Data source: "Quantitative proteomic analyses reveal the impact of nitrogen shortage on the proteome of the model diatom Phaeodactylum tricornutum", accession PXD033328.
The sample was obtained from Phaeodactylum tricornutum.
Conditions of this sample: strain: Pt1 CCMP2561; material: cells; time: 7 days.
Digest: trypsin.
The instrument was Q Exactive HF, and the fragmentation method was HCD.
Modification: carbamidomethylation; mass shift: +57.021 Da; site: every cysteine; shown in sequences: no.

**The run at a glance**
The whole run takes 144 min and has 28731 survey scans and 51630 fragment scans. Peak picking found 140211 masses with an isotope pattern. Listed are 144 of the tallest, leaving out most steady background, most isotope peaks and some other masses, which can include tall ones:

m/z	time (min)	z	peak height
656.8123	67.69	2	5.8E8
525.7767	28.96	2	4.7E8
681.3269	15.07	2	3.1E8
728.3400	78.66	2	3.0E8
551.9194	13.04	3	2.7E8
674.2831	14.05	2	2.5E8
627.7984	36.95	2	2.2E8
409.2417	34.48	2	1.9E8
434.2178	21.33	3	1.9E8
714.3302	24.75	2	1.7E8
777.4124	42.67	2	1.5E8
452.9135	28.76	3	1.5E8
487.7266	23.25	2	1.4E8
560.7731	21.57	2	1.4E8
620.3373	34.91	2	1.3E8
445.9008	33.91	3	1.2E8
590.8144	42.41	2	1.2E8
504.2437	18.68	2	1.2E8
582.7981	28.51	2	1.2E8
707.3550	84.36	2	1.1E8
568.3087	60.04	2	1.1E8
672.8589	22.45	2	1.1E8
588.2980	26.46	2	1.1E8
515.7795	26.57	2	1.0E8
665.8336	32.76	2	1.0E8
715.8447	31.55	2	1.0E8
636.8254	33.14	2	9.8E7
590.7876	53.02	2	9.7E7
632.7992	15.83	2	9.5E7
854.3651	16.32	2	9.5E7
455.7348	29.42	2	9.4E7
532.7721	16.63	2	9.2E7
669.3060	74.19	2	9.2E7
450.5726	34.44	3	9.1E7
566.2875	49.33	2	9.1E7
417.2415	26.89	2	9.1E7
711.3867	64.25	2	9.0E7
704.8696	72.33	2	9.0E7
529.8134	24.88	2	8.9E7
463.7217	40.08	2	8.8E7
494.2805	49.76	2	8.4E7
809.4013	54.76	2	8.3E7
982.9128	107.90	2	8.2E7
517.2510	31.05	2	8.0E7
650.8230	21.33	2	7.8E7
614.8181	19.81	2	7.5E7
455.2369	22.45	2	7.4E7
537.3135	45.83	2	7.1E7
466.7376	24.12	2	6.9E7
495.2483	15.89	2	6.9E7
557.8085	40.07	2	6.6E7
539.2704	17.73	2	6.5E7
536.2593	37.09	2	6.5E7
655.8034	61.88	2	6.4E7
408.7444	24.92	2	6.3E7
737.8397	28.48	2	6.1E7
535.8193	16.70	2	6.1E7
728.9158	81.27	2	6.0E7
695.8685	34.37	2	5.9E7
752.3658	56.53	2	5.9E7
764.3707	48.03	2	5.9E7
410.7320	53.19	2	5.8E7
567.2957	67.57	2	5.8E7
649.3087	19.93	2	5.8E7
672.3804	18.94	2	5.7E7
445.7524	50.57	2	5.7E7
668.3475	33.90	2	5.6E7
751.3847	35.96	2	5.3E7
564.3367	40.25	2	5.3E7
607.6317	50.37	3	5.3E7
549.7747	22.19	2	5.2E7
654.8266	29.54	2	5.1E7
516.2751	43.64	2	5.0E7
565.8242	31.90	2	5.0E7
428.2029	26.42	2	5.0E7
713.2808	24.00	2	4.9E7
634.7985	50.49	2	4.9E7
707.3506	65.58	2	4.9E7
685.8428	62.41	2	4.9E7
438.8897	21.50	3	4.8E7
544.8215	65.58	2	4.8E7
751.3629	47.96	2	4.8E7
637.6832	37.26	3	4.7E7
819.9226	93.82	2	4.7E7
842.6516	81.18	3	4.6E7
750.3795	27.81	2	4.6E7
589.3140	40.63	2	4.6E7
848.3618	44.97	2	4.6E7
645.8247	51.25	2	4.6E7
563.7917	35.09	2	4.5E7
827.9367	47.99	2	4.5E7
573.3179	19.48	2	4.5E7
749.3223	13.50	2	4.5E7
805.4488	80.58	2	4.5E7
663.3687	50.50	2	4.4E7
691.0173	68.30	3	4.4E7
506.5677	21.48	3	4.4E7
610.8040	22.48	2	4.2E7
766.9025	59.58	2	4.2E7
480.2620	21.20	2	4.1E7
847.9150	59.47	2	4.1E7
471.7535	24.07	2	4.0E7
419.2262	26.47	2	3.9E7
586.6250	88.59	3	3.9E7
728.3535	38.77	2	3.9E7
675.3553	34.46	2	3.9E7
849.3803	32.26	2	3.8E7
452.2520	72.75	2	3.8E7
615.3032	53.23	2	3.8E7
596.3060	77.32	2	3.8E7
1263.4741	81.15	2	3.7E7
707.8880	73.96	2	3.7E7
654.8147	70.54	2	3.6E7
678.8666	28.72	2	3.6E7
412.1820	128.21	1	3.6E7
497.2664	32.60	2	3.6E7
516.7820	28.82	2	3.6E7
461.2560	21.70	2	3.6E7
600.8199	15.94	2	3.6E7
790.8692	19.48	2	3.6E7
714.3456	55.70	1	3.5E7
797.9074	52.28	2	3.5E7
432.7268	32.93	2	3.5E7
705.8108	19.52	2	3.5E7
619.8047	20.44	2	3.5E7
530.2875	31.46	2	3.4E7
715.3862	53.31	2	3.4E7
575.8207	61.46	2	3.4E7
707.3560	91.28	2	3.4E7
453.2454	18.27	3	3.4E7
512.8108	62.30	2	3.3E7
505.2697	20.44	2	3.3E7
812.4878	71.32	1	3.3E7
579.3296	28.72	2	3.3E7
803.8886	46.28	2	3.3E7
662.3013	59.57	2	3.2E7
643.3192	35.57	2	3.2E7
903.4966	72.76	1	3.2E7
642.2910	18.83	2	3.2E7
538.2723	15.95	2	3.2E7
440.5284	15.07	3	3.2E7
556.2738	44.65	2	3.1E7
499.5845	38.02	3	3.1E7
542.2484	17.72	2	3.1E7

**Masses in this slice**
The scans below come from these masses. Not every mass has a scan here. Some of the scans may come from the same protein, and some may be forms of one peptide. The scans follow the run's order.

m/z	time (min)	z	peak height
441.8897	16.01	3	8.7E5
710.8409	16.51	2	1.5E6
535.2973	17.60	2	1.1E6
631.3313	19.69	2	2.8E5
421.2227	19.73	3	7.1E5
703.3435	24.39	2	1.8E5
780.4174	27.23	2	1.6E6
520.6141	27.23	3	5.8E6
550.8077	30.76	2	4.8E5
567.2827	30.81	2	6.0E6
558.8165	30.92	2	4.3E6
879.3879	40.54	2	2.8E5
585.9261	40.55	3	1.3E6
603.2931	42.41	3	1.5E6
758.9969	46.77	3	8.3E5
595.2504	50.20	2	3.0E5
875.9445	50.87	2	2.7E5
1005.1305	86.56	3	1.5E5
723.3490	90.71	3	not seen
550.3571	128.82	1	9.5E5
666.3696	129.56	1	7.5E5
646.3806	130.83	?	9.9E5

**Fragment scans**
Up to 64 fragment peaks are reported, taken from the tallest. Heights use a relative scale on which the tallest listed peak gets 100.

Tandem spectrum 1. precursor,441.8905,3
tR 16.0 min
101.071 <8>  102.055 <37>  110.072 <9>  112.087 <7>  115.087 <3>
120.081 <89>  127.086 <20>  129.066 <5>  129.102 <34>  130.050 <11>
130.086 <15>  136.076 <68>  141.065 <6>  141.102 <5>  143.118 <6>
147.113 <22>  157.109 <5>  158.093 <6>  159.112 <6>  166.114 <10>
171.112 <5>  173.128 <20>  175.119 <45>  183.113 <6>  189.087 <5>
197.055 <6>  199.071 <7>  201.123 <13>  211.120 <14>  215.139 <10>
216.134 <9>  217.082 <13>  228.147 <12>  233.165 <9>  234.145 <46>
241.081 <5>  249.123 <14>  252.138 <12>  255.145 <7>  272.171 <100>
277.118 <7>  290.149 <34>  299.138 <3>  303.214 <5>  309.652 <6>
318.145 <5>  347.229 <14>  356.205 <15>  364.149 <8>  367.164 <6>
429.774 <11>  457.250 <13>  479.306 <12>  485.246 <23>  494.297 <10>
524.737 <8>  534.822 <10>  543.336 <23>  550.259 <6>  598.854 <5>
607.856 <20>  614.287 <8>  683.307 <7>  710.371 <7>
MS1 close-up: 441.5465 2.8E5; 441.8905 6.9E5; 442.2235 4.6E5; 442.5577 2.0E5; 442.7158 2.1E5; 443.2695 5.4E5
Interpretation: ARQEESEFISK
Match probability: 99%
Protein: Uncharacterized protein (PTTT1_LOCUS28389, A0A8J9SP38)
Assigned peaks:
* 101.071 = Imm-Q
* 102.055 = Imm-E
* 112.087 = Imm-R-NH3
* 120.081 = Imm-F
* 129.102 = y1-H2O
* 130.086 = y1-NH3
* 147.113 = y1
* 211.120 = b2-NH3
* 216.134 = y2-H2O
* 228.147 = b2
* 234.145 = y2
* 299.138 = b5-NH3^2
* 347.229 = y3
* 356.205 = b3
* 364.149 = int. SEF
* 457.250 = a4
* 485.246 = b4
* 494.297 = y4
* 614.287 = b5
* 683.307 = b6-H2O
* 710.371 = y6

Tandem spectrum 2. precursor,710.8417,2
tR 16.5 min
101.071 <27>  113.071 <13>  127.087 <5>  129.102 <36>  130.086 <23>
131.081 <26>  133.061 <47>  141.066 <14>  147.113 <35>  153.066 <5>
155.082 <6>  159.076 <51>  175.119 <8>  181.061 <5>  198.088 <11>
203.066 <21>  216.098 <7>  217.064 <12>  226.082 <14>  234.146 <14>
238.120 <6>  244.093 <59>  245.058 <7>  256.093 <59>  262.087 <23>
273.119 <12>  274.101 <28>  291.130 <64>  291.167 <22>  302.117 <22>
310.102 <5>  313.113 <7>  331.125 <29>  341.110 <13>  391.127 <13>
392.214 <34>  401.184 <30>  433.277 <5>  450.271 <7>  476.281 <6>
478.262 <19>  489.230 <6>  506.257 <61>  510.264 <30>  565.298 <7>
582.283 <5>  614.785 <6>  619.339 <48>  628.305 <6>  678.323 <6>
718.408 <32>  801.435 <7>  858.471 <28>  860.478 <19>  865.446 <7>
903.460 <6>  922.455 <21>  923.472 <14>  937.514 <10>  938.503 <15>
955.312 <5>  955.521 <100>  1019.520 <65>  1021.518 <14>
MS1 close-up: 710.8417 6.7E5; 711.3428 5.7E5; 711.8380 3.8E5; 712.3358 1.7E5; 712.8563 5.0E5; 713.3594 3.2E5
Interpretation: ASDQPGM[+15.9949]VINTGSK
Match probability: 99%
Protein: Uncharacterized protein (PTTT1_LOCUS54637, A0A8J9X900)
Assigned peaks:
* 101.071 = Imm-Q
* 127.087 = int. PG-CO
* 129.102 = y1-H2O
* 130.086 = y1-NH3
* 131.081 = a2
* 141.066 = b2-H2O
* 147.113 = y1
* 155.082 = int. PG
* 159.076 = b2
* 198.088 = int. NT-H2O
* 203.066 = int. SD
* 216.098 = int. NT
* 234.146 = y2
* 244.093 = int. DQ
* 256.093 = b3-H2O
* 273.119 = int. NTG
* 274.101 = b3
* 291.167 = y3
* 302.117 = int. PGM[+15.9949]
* 313.113 = int. SDQ-H2O
* 331.125 = int. SDQ
* 392.214 = y4
* 401.184 = int. PGM[+15.9949]V
* 478.262 = y10-CH4SO^2
* 489.230 = y5-NH3
* 506.257 = y5
* 510.264 = y10^2
* 619.339 = y6
* 718.408 = y7
* 858.471 = y9-CH4SO
* 865.446 = y8
* 955.521 = y10-CH4SO
* 1019.520 = y10

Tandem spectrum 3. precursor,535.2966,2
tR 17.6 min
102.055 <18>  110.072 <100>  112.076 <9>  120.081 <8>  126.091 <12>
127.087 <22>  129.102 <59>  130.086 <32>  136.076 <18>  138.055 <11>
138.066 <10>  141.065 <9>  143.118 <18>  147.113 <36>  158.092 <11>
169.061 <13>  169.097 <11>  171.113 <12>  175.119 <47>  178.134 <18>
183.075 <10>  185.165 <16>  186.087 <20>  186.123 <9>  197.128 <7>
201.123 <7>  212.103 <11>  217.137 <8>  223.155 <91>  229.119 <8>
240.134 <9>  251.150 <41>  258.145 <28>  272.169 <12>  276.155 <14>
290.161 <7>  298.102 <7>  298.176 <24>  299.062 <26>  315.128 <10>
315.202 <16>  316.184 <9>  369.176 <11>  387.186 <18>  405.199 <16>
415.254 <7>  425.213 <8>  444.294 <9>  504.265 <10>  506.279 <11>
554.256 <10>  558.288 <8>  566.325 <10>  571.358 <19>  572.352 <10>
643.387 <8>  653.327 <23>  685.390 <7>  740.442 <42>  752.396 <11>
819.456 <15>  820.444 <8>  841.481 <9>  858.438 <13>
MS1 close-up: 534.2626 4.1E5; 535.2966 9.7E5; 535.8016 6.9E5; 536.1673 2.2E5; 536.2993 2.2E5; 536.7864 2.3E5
Interpretation: HITTLVEEK
Match probability: 99%
Protein: 60S ribosomal protein L7a (PHATRDRAFT_23079, B7GA10)
Assigned peaks:
* 102.055 = Imm-E
* 110.072 = Imm-H
* 129.102 = y1-H2O
* 130.086 = y1-NH3
* 147.113 = y1
* 223.155 = a2
* 251.150 = b2
* 258.145 = y2-H2O
* 276.155 = y2
* 298.176 = int. ITT-H2O
* 316.184 = int. ITT
* 387.186 = y3-H2O
* 405.199 = y3
* 415.254 = int. TTLV
* 504.265 = y4
* 566.325 = b5
Likely co-fragmented peptide: ANEVVESYR (2+), giving y1 175.119, b2 186.087, b3 315.128, y3 425.213, y4 554.256, y5 653.327, y6 752.396

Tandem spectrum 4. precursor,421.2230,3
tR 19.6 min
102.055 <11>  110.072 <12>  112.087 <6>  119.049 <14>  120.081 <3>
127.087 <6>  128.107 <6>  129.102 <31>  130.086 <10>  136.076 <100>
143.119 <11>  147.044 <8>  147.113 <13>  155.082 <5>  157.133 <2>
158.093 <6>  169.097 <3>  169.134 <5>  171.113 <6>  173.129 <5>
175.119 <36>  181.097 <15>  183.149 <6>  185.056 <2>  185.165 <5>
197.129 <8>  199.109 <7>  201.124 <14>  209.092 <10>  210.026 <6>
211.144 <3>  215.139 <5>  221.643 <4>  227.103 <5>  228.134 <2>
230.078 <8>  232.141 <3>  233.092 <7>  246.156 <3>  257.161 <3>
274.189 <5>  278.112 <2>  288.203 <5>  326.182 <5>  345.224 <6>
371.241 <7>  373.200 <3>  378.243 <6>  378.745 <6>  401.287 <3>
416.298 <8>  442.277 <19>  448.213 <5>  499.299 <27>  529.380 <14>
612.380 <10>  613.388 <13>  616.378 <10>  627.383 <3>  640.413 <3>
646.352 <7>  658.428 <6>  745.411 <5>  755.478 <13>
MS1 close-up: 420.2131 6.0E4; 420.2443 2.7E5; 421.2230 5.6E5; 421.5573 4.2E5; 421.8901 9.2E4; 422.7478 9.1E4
Interpretation: YNDNPELLRK
Match probability: 99%
Protein: 60S ribosomal protein L7a (PHATRDRAFT_23079, B7GA10)
Assigned peaks:
* 102.055 = Imm-E
* 112.087 = Imm-R-NH3
* 129.102 = y1-H2O
* 130.086 = y1-NH3
* 136.076 = Imm-Y
* 147.113 = y1
* 278.112 = b2
* 378.243 = y6^2
* 416.298 = y3
* 529.380 = y4
* 640.413 = y5-H2O
* 658.428 = y5
* 755.478 = y6

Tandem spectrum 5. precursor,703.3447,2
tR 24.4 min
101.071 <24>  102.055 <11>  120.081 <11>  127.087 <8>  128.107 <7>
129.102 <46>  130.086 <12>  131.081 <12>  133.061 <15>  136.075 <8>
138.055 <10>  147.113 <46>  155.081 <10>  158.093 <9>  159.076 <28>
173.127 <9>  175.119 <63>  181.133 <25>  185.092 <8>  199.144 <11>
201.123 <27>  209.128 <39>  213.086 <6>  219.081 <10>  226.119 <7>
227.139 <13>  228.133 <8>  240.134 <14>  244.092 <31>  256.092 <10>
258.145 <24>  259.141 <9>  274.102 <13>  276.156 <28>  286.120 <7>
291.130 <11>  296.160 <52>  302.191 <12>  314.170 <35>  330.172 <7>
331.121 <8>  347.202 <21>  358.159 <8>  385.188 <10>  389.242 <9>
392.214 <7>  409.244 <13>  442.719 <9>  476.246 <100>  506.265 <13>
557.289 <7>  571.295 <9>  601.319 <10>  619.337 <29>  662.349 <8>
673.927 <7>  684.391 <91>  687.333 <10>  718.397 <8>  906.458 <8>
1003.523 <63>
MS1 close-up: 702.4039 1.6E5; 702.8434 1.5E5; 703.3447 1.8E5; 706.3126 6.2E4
Interpretation: ASDQPGMVINTGSK isolated at M+1
Match probability: 99%
Protein: Uncharacterized protein (PTTT1_LOCUS54637, A0A8J9X900)
Assigned peaks:
* 101.071 = Imm-Q
* 129.102 = y1-H2O
* 130.086 = y1-NH3
* 131.081 = a2
* 147.113 = y1
* 159.076 = b2
* 256.092 = b3-H2O
* 274.102 = b3
* 286.120 = int. PGM
* 385.188 = int. PGMV
* 392.214 = y4
* 506.265 = y5
* 557.289 = y11-H2O^2
* 601.319 = y6-H2O
* 619.337 = y6
* 718.397 = y7
* 906.458 = y9
* 1003.523 = y10

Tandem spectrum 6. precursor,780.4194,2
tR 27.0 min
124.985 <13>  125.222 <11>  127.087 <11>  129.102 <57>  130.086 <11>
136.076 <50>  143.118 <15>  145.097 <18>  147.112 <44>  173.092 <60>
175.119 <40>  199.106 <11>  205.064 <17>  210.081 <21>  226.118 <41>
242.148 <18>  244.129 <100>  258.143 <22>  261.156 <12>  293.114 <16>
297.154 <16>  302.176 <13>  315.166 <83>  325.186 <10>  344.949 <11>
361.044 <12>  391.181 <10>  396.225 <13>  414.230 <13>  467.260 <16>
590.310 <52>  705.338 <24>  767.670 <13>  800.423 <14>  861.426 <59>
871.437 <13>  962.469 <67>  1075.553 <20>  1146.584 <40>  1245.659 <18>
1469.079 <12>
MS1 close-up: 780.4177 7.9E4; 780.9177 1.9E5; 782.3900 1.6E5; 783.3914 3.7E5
Interpretation: TAAAVALTGVDKADEK
Match probability: 99%
Protein: 60S ribosomal protein L7a (PHATRDRAFT_23079, B7GA10)
Assigned peaks:
* 129.102 = y1-H2O
* 130.086 = y1-NH3
* 145.097 = a2
* 147.112 = y1
* 173.092 = b2
* 226.118 = b3-H2O
* 242.148 = int. AAV
* 244.129 = b3
* 258.143 = y2-H2O
* 297.154 = b4-H2O
* 315.166 = b4
* 391.181 = y3
* 396.225 = b5-H2O
* 414.230 = b5
* 467.260 = b6-H2O
* 590.310 = y5
* 705.338 = y6
* 861.426 = y8
* 962.469 = y9
* 1075.553 = y10
* 1146.584 = y11
* 1245.659 = y12

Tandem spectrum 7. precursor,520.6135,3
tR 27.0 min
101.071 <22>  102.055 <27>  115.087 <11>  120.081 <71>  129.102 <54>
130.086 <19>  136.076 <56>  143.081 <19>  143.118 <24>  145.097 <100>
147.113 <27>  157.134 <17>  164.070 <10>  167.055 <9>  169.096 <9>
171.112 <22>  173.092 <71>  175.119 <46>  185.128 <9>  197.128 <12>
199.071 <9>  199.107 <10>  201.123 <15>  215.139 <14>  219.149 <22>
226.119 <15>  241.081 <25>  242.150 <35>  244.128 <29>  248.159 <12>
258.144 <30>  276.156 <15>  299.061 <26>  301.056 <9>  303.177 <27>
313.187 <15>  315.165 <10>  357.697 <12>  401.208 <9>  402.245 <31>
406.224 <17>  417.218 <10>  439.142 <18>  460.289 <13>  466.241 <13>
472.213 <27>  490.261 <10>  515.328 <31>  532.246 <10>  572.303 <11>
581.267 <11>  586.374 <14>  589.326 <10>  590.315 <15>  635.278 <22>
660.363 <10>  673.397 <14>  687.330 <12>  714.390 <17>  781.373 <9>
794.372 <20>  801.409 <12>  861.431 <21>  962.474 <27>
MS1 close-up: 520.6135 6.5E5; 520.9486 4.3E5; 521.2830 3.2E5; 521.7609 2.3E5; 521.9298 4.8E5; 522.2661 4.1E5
Same neutral mass as scan 6, at another charge and at about the same time. Shared peaks include that scan's b2, b3, b4, y1, y5, y8 and y9.
Interpretation: TAAAVALTGVDKADEK
Match probability: 99%
Protein: 60S ribosomal protein L7a (PHATRDRAFT_23079, B7GA10)
Assigned peaks:
* 102.055 = Imm-E
* 129.102 = y1-H2O
* 130.086 = y1-NH3
* 145.097 = a2
* 147.113 = y1
* 173.092 = b2
* 226.119 = b3-H2O
* 242.150 = int. AAV
* 244.128 = b3
* 258.144 = y2-H2O
* 276.156 = y2
* 313.187 = int. AAAV
* 315.165 = b4
* 572.303 = y5-H2O
* 590.315 = y5
* 687.330 = y6-H2O
* 861.431 = y8
* 962.474 = y9

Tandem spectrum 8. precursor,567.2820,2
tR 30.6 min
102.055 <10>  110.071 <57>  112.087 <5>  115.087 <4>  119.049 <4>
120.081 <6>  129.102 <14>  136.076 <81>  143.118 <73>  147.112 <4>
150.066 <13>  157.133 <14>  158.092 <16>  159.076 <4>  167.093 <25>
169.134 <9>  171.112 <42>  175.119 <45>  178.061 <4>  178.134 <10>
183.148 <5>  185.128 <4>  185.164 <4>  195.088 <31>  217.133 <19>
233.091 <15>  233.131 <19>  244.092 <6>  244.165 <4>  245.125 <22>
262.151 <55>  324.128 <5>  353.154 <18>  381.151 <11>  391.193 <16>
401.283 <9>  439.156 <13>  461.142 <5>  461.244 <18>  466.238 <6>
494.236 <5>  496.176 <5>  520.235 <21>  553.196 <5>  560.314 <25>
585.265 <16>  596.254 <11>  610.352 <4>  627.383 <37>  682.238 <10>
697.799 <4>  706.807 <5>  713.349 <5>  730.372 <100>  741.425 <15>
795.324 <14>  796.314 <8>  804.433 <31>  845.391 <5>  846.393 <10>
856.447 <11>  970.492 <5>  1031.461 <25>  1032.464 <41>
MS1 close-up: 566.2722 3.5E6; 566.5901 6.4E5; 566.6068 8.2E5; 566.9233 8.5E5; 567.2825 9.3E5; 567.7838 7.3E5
Interpretation: YNDNPELLR
Match probability: 99%
Protein: 60S ribosomal protein L7a (PHATRDRAFT_23079, B7GA10)
Assigned peaks:
* 102.055 = Imm-E
* 112.087 = Imm-R-NH3
* 136.076 = Imm-Y
* 158.092 = y1-NH3
* 175.119 = y1
* 401.283 = y3
* 610.352 = y5-NH3
* 627.383 = y5
* 741.425 = y6
* 856.447 = y7
* 970.492 = y8

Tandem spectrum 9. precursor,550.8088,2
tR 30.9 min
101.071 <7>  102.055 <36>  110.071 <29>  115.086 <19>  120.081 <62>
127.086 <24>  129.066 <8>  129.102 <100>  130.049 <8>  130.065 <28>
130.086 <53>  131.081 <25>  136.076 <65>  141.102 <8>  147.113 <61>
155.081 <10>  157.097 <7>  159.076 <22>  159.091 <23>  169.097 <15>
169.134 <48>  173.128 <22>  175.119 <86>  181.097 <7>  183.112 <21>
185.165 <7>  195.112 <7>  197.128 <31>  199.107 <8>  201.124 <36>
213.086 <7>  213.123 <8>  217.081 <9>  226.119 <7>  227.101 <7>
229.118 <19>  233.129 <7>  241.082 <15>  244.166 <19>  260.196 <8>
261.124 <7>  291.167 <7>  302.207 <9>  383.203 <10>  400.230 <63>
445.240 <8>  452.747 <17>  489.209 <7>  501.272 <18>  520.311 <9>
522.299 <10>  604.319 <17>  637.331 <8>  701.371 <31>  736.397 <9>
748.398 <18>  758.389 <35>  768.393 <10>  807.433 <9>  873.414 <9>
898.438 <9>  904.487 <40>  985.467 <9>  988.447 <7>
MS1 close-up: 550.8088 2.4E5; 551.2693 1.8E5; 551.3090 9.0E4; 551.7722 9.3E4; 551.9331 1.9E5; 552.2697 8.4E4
Interpretation: VPPAVNQFTK
Match probability: 99%
Protein: 60S ribosomal protein L7a (PHATRDRAFT_23079, B7GA10)
Assigned peaks:
* 101.071 = Imm-Q
* 120.081 = Imm-F
* 129.102 = y1-H2O
* 130.086 = y1-NH3
* 147.113 = y1
* 169.134 = a2
* 197.128 = b2
* 452.747 = y8^2
* 501.272 = y9^2
* 637.331 = y5
* 736.397 = y6
* 807.433 = y7
* 904.487 = y8
Likely co-fragmented peptide: LDDGPGFPGAR (2+), giving y1 175.119, b2 229.118, y4 400.230, y6 604.319, y7 701.371, y8 758.389, y9 873.414, y10 988.447

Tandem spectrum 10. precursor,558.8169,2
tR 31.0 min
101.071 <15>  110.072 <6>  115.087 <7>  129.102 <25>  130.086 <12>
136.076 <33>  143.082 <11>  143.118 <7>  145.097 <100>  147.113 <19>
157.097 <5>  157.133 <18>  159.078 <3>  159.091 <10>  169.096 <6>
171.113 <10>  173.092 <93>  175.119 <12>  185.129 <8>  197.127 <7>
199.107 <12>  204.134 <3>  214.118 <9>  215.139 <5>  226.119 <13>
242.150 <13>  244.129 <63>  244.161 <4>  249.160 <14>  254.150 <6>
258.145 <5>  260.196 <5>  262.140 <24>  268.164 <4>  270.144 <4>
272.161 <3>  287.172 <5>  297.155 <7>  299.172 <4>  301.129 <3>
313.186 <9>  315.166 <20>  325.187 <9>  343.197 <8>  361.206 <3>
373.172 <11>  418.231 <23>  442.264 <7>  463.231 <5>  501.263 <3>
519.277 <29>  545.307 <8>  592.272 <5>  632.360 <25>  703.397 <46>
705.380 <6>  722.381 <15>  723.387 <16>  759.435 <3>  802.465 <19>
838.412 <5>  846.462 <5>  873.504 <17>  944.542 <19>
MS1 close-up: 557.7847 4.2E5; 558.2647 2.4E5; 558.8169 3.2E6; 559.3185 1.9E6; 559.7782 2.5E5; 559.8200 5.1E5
Compared with scan 7, this peptide measures about 443.20 Da lighter. Shared peaks include scan 7's b2, b3, b4 and y1. Moved by the same mass: that scan's y8 to 418.231 (y4 here), y9 to 519.277 (y5 here).
Interpretation: TAAAVALTGVDK
Match probability: 99%
Protein: 60S ribosomal protein L7a (PHATRDRAFT_23079, B7GA10)
Assigned peaks:
* 115.087 = int. AA-CO
* 129.102 = y1-H2O
* 130.086 = y1-NH3
* 143.082 = int. AA
* 143.118 = int. AV-CO
* 145.097 = a2
* 147.113 = y1
* 157.097 = int. GV
* 157.133 = int. AL-CO
* 159.078 = int. TG
* 171.113 = int. AV
* 173.092 = b2
* 185.129 = int. AL
* 197.127 = int. LT-H2O
* 214.118 = int. AAA
* 215.139 = int. LT
* 226.119 = b3-H2O
* 242.150 = int. AAV
* 244.129 = b3
* 254.150 = int. LTG-H2O
* 258.145 = int. TGV
* 262.140 = y2
* 272.161 = int. LTG
* 287.172 = a4
* 297.155 = b4-H2O
* 313.186 = int. AAAV
* 315.166 = b4
* 343.197 = y3-H2O
* 361.206 = y3
* 373.172 = int. TGVD
* 418.231 = y4
* 501.263 = y5-H2O
* 519.277 = y5
* 632.360 = y6
* 703.397 = y7
* 802.465 = y8
* 873.504 = y9
* 944.542 = y10

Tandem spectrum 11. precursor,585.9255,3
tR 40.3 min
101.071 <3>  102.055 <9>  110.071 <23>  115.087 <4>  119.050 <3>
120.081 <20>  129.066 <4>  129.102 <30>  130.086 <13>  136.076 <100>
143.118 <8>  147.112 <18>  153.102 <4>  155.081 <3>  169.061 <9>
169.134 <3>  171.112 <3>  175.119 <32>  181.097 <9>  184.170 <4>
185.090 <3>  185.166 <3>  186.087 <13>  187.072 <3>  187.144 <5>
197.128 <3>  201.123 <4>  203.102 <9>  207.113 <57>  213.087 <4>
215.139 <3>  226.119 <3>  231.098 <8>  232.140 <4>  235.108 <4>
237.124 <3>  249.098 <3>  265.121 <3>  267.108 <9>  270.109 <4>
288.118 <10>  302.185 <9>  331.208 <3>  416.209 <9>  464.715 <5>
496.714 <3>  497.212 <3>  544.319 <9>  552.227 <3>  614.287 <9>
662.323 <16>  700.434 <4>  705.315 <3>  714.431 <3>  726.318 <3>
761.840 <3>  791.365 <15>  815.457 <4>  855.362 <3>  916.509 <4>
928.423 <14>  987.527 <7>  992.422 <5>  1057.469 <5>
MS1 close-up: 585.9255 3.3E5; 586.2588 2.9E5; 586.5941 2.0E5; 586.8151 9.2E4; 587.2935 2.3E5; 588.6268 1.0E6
Interpretation: AYTEGLEHEFM[+15.9949]QER
Match probability: 55%
Alternative assignments: other - 45%
Protein: Uncharacterized protein (PTTT1_LOCUS54637, A0A8J9X900), if the peptide is right
Assigned peaks:
* 101.071 = Imm-Q
* 102.055 = Imm-E
* 110.071 = Imm-H
* 120.081 = Imm-F
* 136.076 = Imm-Y
* 143.118 = int. GL-CO
* 169.061 = int. EG-H2O
* 171.112 = int. GL
* 175.119 = y1
* 187.072 = int. EG
* 203.102 = int. TE-CO
* 207.113 = a2
* 213.087 = int. TE-H2O
* 231.098 = int. TE
* 235.108 = b2
* 249.098 = int. EH-H2O
* 267.108 = int. EH
* 270.109 = int. TEG-H2O
* 288.118 = int. TEG
* 464.715 = y7-CH4SO^2
* 496.714 = y7^2
* 497.212 = y7^2 isotope
* 552.227 = y8-H2O^2
* 662.323 = y5-CH4SO
* 726.318 = y5
* 791.365 = y6-CH4SO
* 855.362 = y6
* 928.423 = y7-CH4SO
* 992.422 = y7
* 1057.469 = y8-CH4SO

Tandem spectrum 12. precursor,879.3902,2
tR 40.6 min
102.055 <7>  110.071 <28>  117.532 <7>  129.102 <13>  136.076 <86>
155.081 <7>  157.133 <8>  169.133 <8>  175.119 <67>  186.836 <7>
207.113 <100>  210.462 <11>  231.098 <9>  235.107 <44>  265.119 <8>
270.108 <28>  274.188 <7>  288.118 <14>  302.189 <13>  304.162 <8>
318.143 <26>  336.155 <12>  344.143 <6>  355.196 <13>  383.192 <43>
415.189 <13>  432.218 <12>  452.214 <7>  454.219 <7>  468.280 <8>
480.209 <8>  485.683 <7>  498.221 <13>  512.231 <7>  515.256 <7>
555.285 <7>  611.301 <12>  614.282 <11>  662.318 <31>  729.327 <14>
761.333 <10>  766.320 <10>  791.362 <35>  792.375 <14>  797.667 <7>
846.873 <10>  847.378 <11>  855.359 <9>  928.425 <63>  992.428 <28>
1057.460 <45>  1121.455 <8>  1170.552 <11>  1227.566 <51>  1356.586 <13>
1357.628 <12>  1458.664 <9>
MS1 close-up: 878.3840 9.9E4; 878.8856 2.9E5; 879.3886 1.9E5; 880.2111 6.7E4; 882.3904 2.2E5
Interpretation: AYTEGLEHEFM[+15.9949]QER isolated at M+2
Match probability: 99%
Protein: Uncharacterized protein (PTTT1_LOCUS54637, A0A8J9X900)
Assigned peaks:
* 102.055 = Imm-E
* 110.071 = Imm-H
* 136.076 = Imm-Y
* 175.119 = y1
* 207.113 = a2
* 231.098 = int. TE
* 235.107 = b2
* 265.119 = int. YT
* 270.108 = int. TEG-H2O
* 288.118 = int. TEG
* 304.162 = y2
* 318.143 = b3-H2O
* 336.155 = b3
* 415.189 = y3-NH3
* 432.218 = y3
* 515.256 = y4-CH4SO
* 761.333 = y12^2
* 791.362 = y6-CH4SO
* 855.359 = y6
* 928.425 = y7-CH4SO
* 992.428 = y7
* 1057.460 = y8-CH4SO
* 1121.455 = y8
* 1170.552 = y9-CH4SO
* 1227.566 = y10-CH4SO

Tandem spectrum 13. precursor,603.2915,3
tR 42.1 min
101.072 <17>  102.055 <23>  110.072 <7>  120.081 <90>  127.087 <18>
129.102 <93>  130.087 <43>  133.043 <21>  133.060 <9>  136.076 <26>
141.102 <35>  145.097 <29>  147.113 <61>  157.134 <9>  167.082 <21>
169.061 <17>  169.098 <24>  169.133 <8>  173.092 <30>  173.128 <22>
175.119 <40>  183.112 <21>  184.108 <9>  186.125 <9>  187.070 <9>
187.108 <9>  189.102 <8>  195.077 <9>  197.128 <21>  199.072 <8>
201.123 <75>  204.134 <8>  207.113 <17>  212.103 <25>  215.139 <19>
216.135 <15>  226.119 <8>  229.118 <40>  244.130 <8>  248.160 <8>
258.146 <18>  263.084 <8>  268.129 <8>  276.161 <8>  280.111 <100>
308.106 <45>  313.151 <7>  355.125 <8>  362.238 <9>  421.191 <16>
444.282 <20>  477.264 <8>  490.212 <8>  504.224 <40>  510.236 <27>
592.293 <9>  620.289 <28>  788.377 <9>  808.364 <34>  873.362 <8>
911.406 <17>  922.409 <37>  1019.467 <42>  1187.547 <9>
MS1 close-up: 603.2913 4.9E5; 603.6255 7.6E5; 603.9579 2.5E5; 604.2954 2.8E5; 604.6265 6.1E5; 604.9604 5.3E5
Interpretation: CFITVPAPNSEDDSKK
Match probability: 99%
Protein: Uncharacterized protein (PTTT1_LOCUS28389, A0A8J9SP38)
Assigned peaks:
* 102.055 = Imm-E
* 120.081 = Imm-F
* 129.102 = y1-H2O
* 130.087 = y1-NH3
* 133.043 = a1
* 147.113 = y1
* 280.111 = a2
* 308.106 = b2
* 362.238 = y3
* 421.191 = b3
* 477.264 = y4
* 504.224 = b4-H2O
* 510.236 = y9^2
* 592.293 = y5
* 808.364 = y7
* 922.409 = y8
* 1019.467 = y9
* 1187.547 = y11

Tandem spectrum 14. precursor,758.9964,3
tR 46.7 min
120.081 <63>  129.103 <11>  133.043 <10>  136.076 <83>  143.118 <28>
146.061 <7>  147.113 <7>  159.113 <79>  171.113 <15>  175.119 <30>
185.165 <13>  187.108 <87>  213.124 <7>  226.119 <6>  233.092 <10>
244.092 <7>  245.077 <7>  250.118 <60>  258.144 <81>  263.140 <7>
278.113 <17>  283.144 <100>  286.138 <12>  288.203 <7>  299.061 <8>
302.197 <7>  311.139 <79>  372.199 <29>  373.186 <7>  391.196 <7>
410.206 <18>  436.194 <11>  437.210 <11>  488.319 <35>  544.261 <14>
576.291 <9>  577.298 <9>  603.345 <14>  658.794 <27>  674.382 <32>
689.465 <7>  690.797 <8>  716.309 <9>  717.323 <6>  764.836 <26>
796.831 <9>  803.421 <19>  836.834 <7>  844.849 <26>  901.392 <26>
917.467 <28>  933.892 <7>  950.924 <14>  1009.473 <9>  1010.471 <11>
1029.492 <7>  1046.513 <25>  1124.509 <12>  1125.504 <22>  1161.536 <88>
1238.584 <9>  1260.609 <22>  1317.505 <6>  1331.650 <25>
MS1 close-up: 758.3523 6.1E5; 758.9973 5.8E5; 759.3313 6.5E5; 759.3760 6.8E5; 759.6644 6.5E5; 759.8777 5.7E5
Interpretation: FYVICPDNDVDRETDNM[+15.9949]R
Match probability: 90%
Protein: Uncharacterized protein (PTTT1_LOCUS54637, A0A8J9X900)
Assigned peaks:
* 120.081 = Imm-F
* 133.043 = Imm-C(cam)
* 136.076 = Imm-Y
* 175.119 = y1
* 283.144 = a2
* 311.139 = b2
* 372.199 = y3-CH4SO
* 373.186 = int. VIC
* 410.206 = b3
* 436.194 = y3
* 658.794 = y11-CH4SO^2
* 690.797 = y11^2
* 764.836 = y13-CH4SO^2
* 796.831 = y13^2

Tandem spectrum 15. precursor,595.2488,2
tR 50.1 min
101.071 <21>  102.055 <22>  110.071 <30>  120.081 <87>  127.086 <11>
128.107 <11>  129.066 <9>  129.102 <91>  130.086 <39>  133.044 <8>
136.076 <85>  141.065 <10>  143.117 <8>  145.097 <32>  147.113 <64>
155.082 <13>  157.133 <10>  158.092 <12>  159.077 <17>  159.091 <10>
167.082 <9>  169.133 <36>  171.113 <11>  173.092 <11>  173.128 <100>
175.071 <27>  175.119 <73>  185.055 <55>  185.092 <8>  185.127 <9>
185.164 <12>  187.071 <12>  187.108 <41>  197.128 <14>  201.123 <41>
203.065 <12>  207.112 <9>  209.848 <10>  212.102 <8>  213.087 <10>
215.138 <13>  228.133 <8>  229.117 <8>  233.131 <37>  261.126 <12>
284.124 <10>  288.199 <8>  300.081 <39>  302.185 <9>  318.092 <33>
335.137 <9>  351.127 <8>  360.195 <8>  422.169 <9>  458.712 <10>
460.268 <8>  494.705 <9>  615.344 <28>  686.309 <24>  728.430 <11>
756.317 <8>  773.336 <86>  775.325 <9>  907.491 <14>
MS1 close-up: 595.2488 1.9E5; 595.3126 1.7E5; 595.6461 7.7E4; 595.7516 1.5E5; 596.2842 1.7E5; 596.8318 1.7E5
Interpretation: DSDVSGFCFR
Match probability: 99%
Protein: CN hydrolase domain-containing protein (PTTT1_LOCUS50017, A0A8J9SIR9)
Assigned peaks:
* 120.081 = Imm-F
* 133.044 = Imm-C(cam)
* 158.092 = y1-NH3
* 175.071 = a2
* 175.119 = y1
* 185.055 = b2-H2O
* 203.065 = b2
* 300.081 = b3-H2O
* 318.092 = b3
* 686.309 = y5
* 756.317 = y6-NH3
* 773.336 = y6

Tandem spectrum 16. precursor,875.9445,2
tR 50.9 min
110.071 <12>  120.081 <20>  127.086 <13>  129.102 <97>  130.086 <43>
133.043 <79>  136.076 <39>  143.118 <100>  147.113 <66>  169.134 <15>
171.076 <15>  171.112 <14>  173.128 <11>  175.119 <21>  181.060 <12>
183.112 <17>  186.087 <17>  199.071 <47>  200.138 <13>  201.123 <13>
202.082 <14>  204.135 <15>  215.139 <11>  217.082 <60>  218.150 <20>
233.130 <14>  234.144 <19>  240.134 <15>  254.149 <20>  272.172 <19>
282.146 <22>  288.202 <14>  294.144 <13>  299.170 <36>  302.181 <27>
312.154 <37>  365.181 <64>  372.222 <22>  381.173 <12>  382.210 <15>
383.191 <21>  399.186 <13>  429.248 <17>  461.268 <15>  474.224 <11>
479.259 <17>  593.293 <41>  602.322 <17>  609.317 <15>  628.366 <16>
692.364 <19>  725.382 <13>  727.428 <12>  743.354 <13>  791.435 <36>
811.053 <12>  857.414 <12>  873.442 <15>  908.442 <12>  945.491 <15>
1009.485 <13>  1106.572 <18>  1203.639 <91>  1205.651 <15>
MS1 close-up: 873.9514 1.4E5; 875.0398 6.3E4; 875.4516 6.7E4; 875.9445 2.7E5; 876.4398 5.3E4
Interpretation: QGITM[+15.9949]PPGNLTYNISK isolated at M+1
Match probability: 99%
Protein: Uncharacterized protein (PTTT1_LOCUS54637, A0A8J9X900)
Assigned peaks:
* 129.102 = y1-H2O
* 130.086 = y1-NH3
* 136.076 = Imm-Y
* 147.113 = y1
* 186.087 = b2
* 234.144 = y2
* 282.146 = b3-NH3
* 299.170 = b3
* 382.210 = b4-H2O
* 383.191 = b4-NH3
* 461.268 = y4
* 479.259 = int. PPGNL
* 602.322 = y11^2
* 725.382 = y6
* 1106.572 = y10
* 1203.639 = y11

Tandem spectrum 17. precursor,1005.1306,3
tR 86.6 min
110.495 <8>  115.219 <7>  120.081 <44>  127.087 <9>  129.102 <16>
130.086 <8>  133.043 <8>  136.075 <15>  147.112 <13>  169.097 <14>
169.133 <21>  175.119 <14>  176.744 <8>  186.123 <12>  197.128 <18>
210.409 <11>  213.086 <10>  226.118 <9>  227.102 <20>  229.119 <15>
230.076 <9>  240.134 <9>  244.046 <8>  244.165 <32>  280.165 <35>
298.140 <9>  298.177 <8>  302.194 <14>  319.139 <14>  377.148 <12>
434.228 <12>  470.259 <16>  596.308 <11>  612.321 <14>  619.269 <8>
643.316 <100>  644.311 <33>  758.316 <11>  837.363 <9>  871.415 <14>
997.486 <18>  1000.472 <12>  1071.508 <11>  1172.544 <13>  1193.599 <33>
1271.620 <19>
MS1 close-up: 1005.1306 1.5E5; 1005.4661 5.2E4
Interpretation: IAECADNSDPEEPVTIVTAEIDPEQNR isolated at M+1
Match probability: 85%
Alternative assignments: other - 15%
Protein: CN hydrolase domain-containing protein (PTTT1_LOCUS50017, A0A8J9SIR9)
Assigned peaks:
* 133.043 = Imm-C(cam)
* 175.119 = y1
* 280.165 = int. PVT-H2O
* 298.177 = int. PVT
* 643.316 = y5
* 871.415 = y7
* 1000.472 = y8
* 1071.508 = y9
* 1172.544 = y10
* 1271.620 = y11

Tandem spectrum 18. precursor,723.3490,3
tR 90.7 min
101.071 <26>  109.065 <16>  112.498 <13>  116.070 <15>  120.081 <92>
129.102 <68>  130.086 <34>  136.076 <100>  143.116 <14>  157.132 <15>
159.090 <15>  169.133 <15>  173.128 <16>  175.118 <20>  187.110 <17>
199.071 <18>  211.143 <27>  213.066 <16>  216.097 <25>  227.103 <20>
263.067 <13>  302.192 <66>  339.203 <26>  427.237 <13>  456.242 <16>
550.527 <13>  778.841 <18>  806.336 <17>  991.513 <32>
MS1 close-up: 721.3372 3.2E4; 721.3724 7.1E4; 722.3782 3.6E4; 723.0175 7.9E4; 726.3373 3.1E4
Interpretation: not identified

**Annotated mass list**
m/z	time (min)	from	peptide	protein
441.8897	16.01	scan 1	ARQEESEFISK	Uncharacterized protein (A0A8J9SP38)
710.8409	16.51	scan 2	ASDQPGM[+15.9949]VINTGSK	Uncharacterized protein (A0A8J9X900)
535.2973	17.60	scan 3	HITTLVEEK	60S ribosomal protein L7a (B7GA10)
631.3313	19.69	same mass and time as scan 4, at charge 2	YNDNPELLRK	60S ribosomal protein L7a (B7GA10)
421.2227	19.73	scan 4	YNDNPELLRK	60S ribosomal protein L7a (B7GA10)
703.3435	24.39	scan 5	ASDQPGMVINTGSK isolated at M+1	Uncharacterized protein (A0A8J9X900)
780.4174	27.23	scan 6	TAAAVALTGVDKADEK	60S ribosomal protein L7a (B7GA10)
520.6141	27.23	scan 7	TAAAVALTGVDKADEK	60S ribosomal protein L7a (B7GA10)
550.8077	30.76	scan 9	VPPAVNQFTK	60S ribosomal protein L7a (B7GA10)
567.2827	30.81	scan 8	YNDNPELLR	60S ribosomal protein L7a (B7GA10)
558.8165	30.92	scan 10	TAAAVALTGVDK	60S ribosomal protein L7a (B7GA10)
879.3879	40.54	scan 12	AYTEGLEHEFM[+15.9949]QER isolated at M+2	Uncharacterized protein (A0A8J9X900)
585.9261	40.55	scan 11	AYTEGLEHEFM[+15.9949]QER (uncertain)	Uncharacterized protein (A0A8J9X900), if the peptide is right
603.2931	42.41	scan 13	CFITVPAPNSEDDSKK	Uncharacterized protein (A0A8J9SP38)
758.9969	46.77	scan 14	FYVICPDNDVDRETDNM[+15.9949]R	Uncharacterized protein (A0A8J9X900)
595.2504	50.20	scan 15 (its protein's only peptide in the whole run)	DSDVSGFCFR	CN hydrolase domain-containing protein (A0A8J9SIR9) (rests on one peptide)
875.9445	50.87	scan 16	QGITM[+15.9949]PPGNLTYNISK isolated at M+1	Uncharacterized protein (A0A8J9X900)
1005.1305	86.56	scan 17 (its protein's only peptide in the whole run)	IAECADNSDPEEPVTIVTAEIDPEQNR isolated at M+1	CN hydrolase domain-containing protein (A0A8J9SIR9) (rests on one peptide)
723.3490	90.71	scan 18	no label	-
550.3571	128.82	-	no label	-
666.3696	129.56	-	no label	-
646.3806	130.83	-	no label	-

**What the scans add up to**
- Scans 1 and 13: 2 peptides of Uncharacterized protein (PTTT1_LOCUS28389, A0A8J9SP38). These scans cover residues 63-89 of its 89 residues.
- Scans 2, 5, 12, 14 and 16: 4 peptides of Uncharacterized protein (PTTT1_LOCUS54637, A0A8J9X900). These scans cover residues 149-178, 183-196 and 268-285 of its 326 residues. Scan 11 may belong here too.
- Scans 3, 4, 6, 7, 8, 9 and 10: 6 peptides of 60S ribosomal protein L7a (PHATRDRAFT_23079, B7GA10). These scans cover residues 68-77, 131-139, 187-202 and 215-224 of its 259 residues.
- Scans 15 and 17: 2 peptides of CN hydrolase domain-containing protein (PTTT1_LOCUS50017, A0A8J9SIR9). These scans cover residues 21-30 and 254-280 of its 307 residues.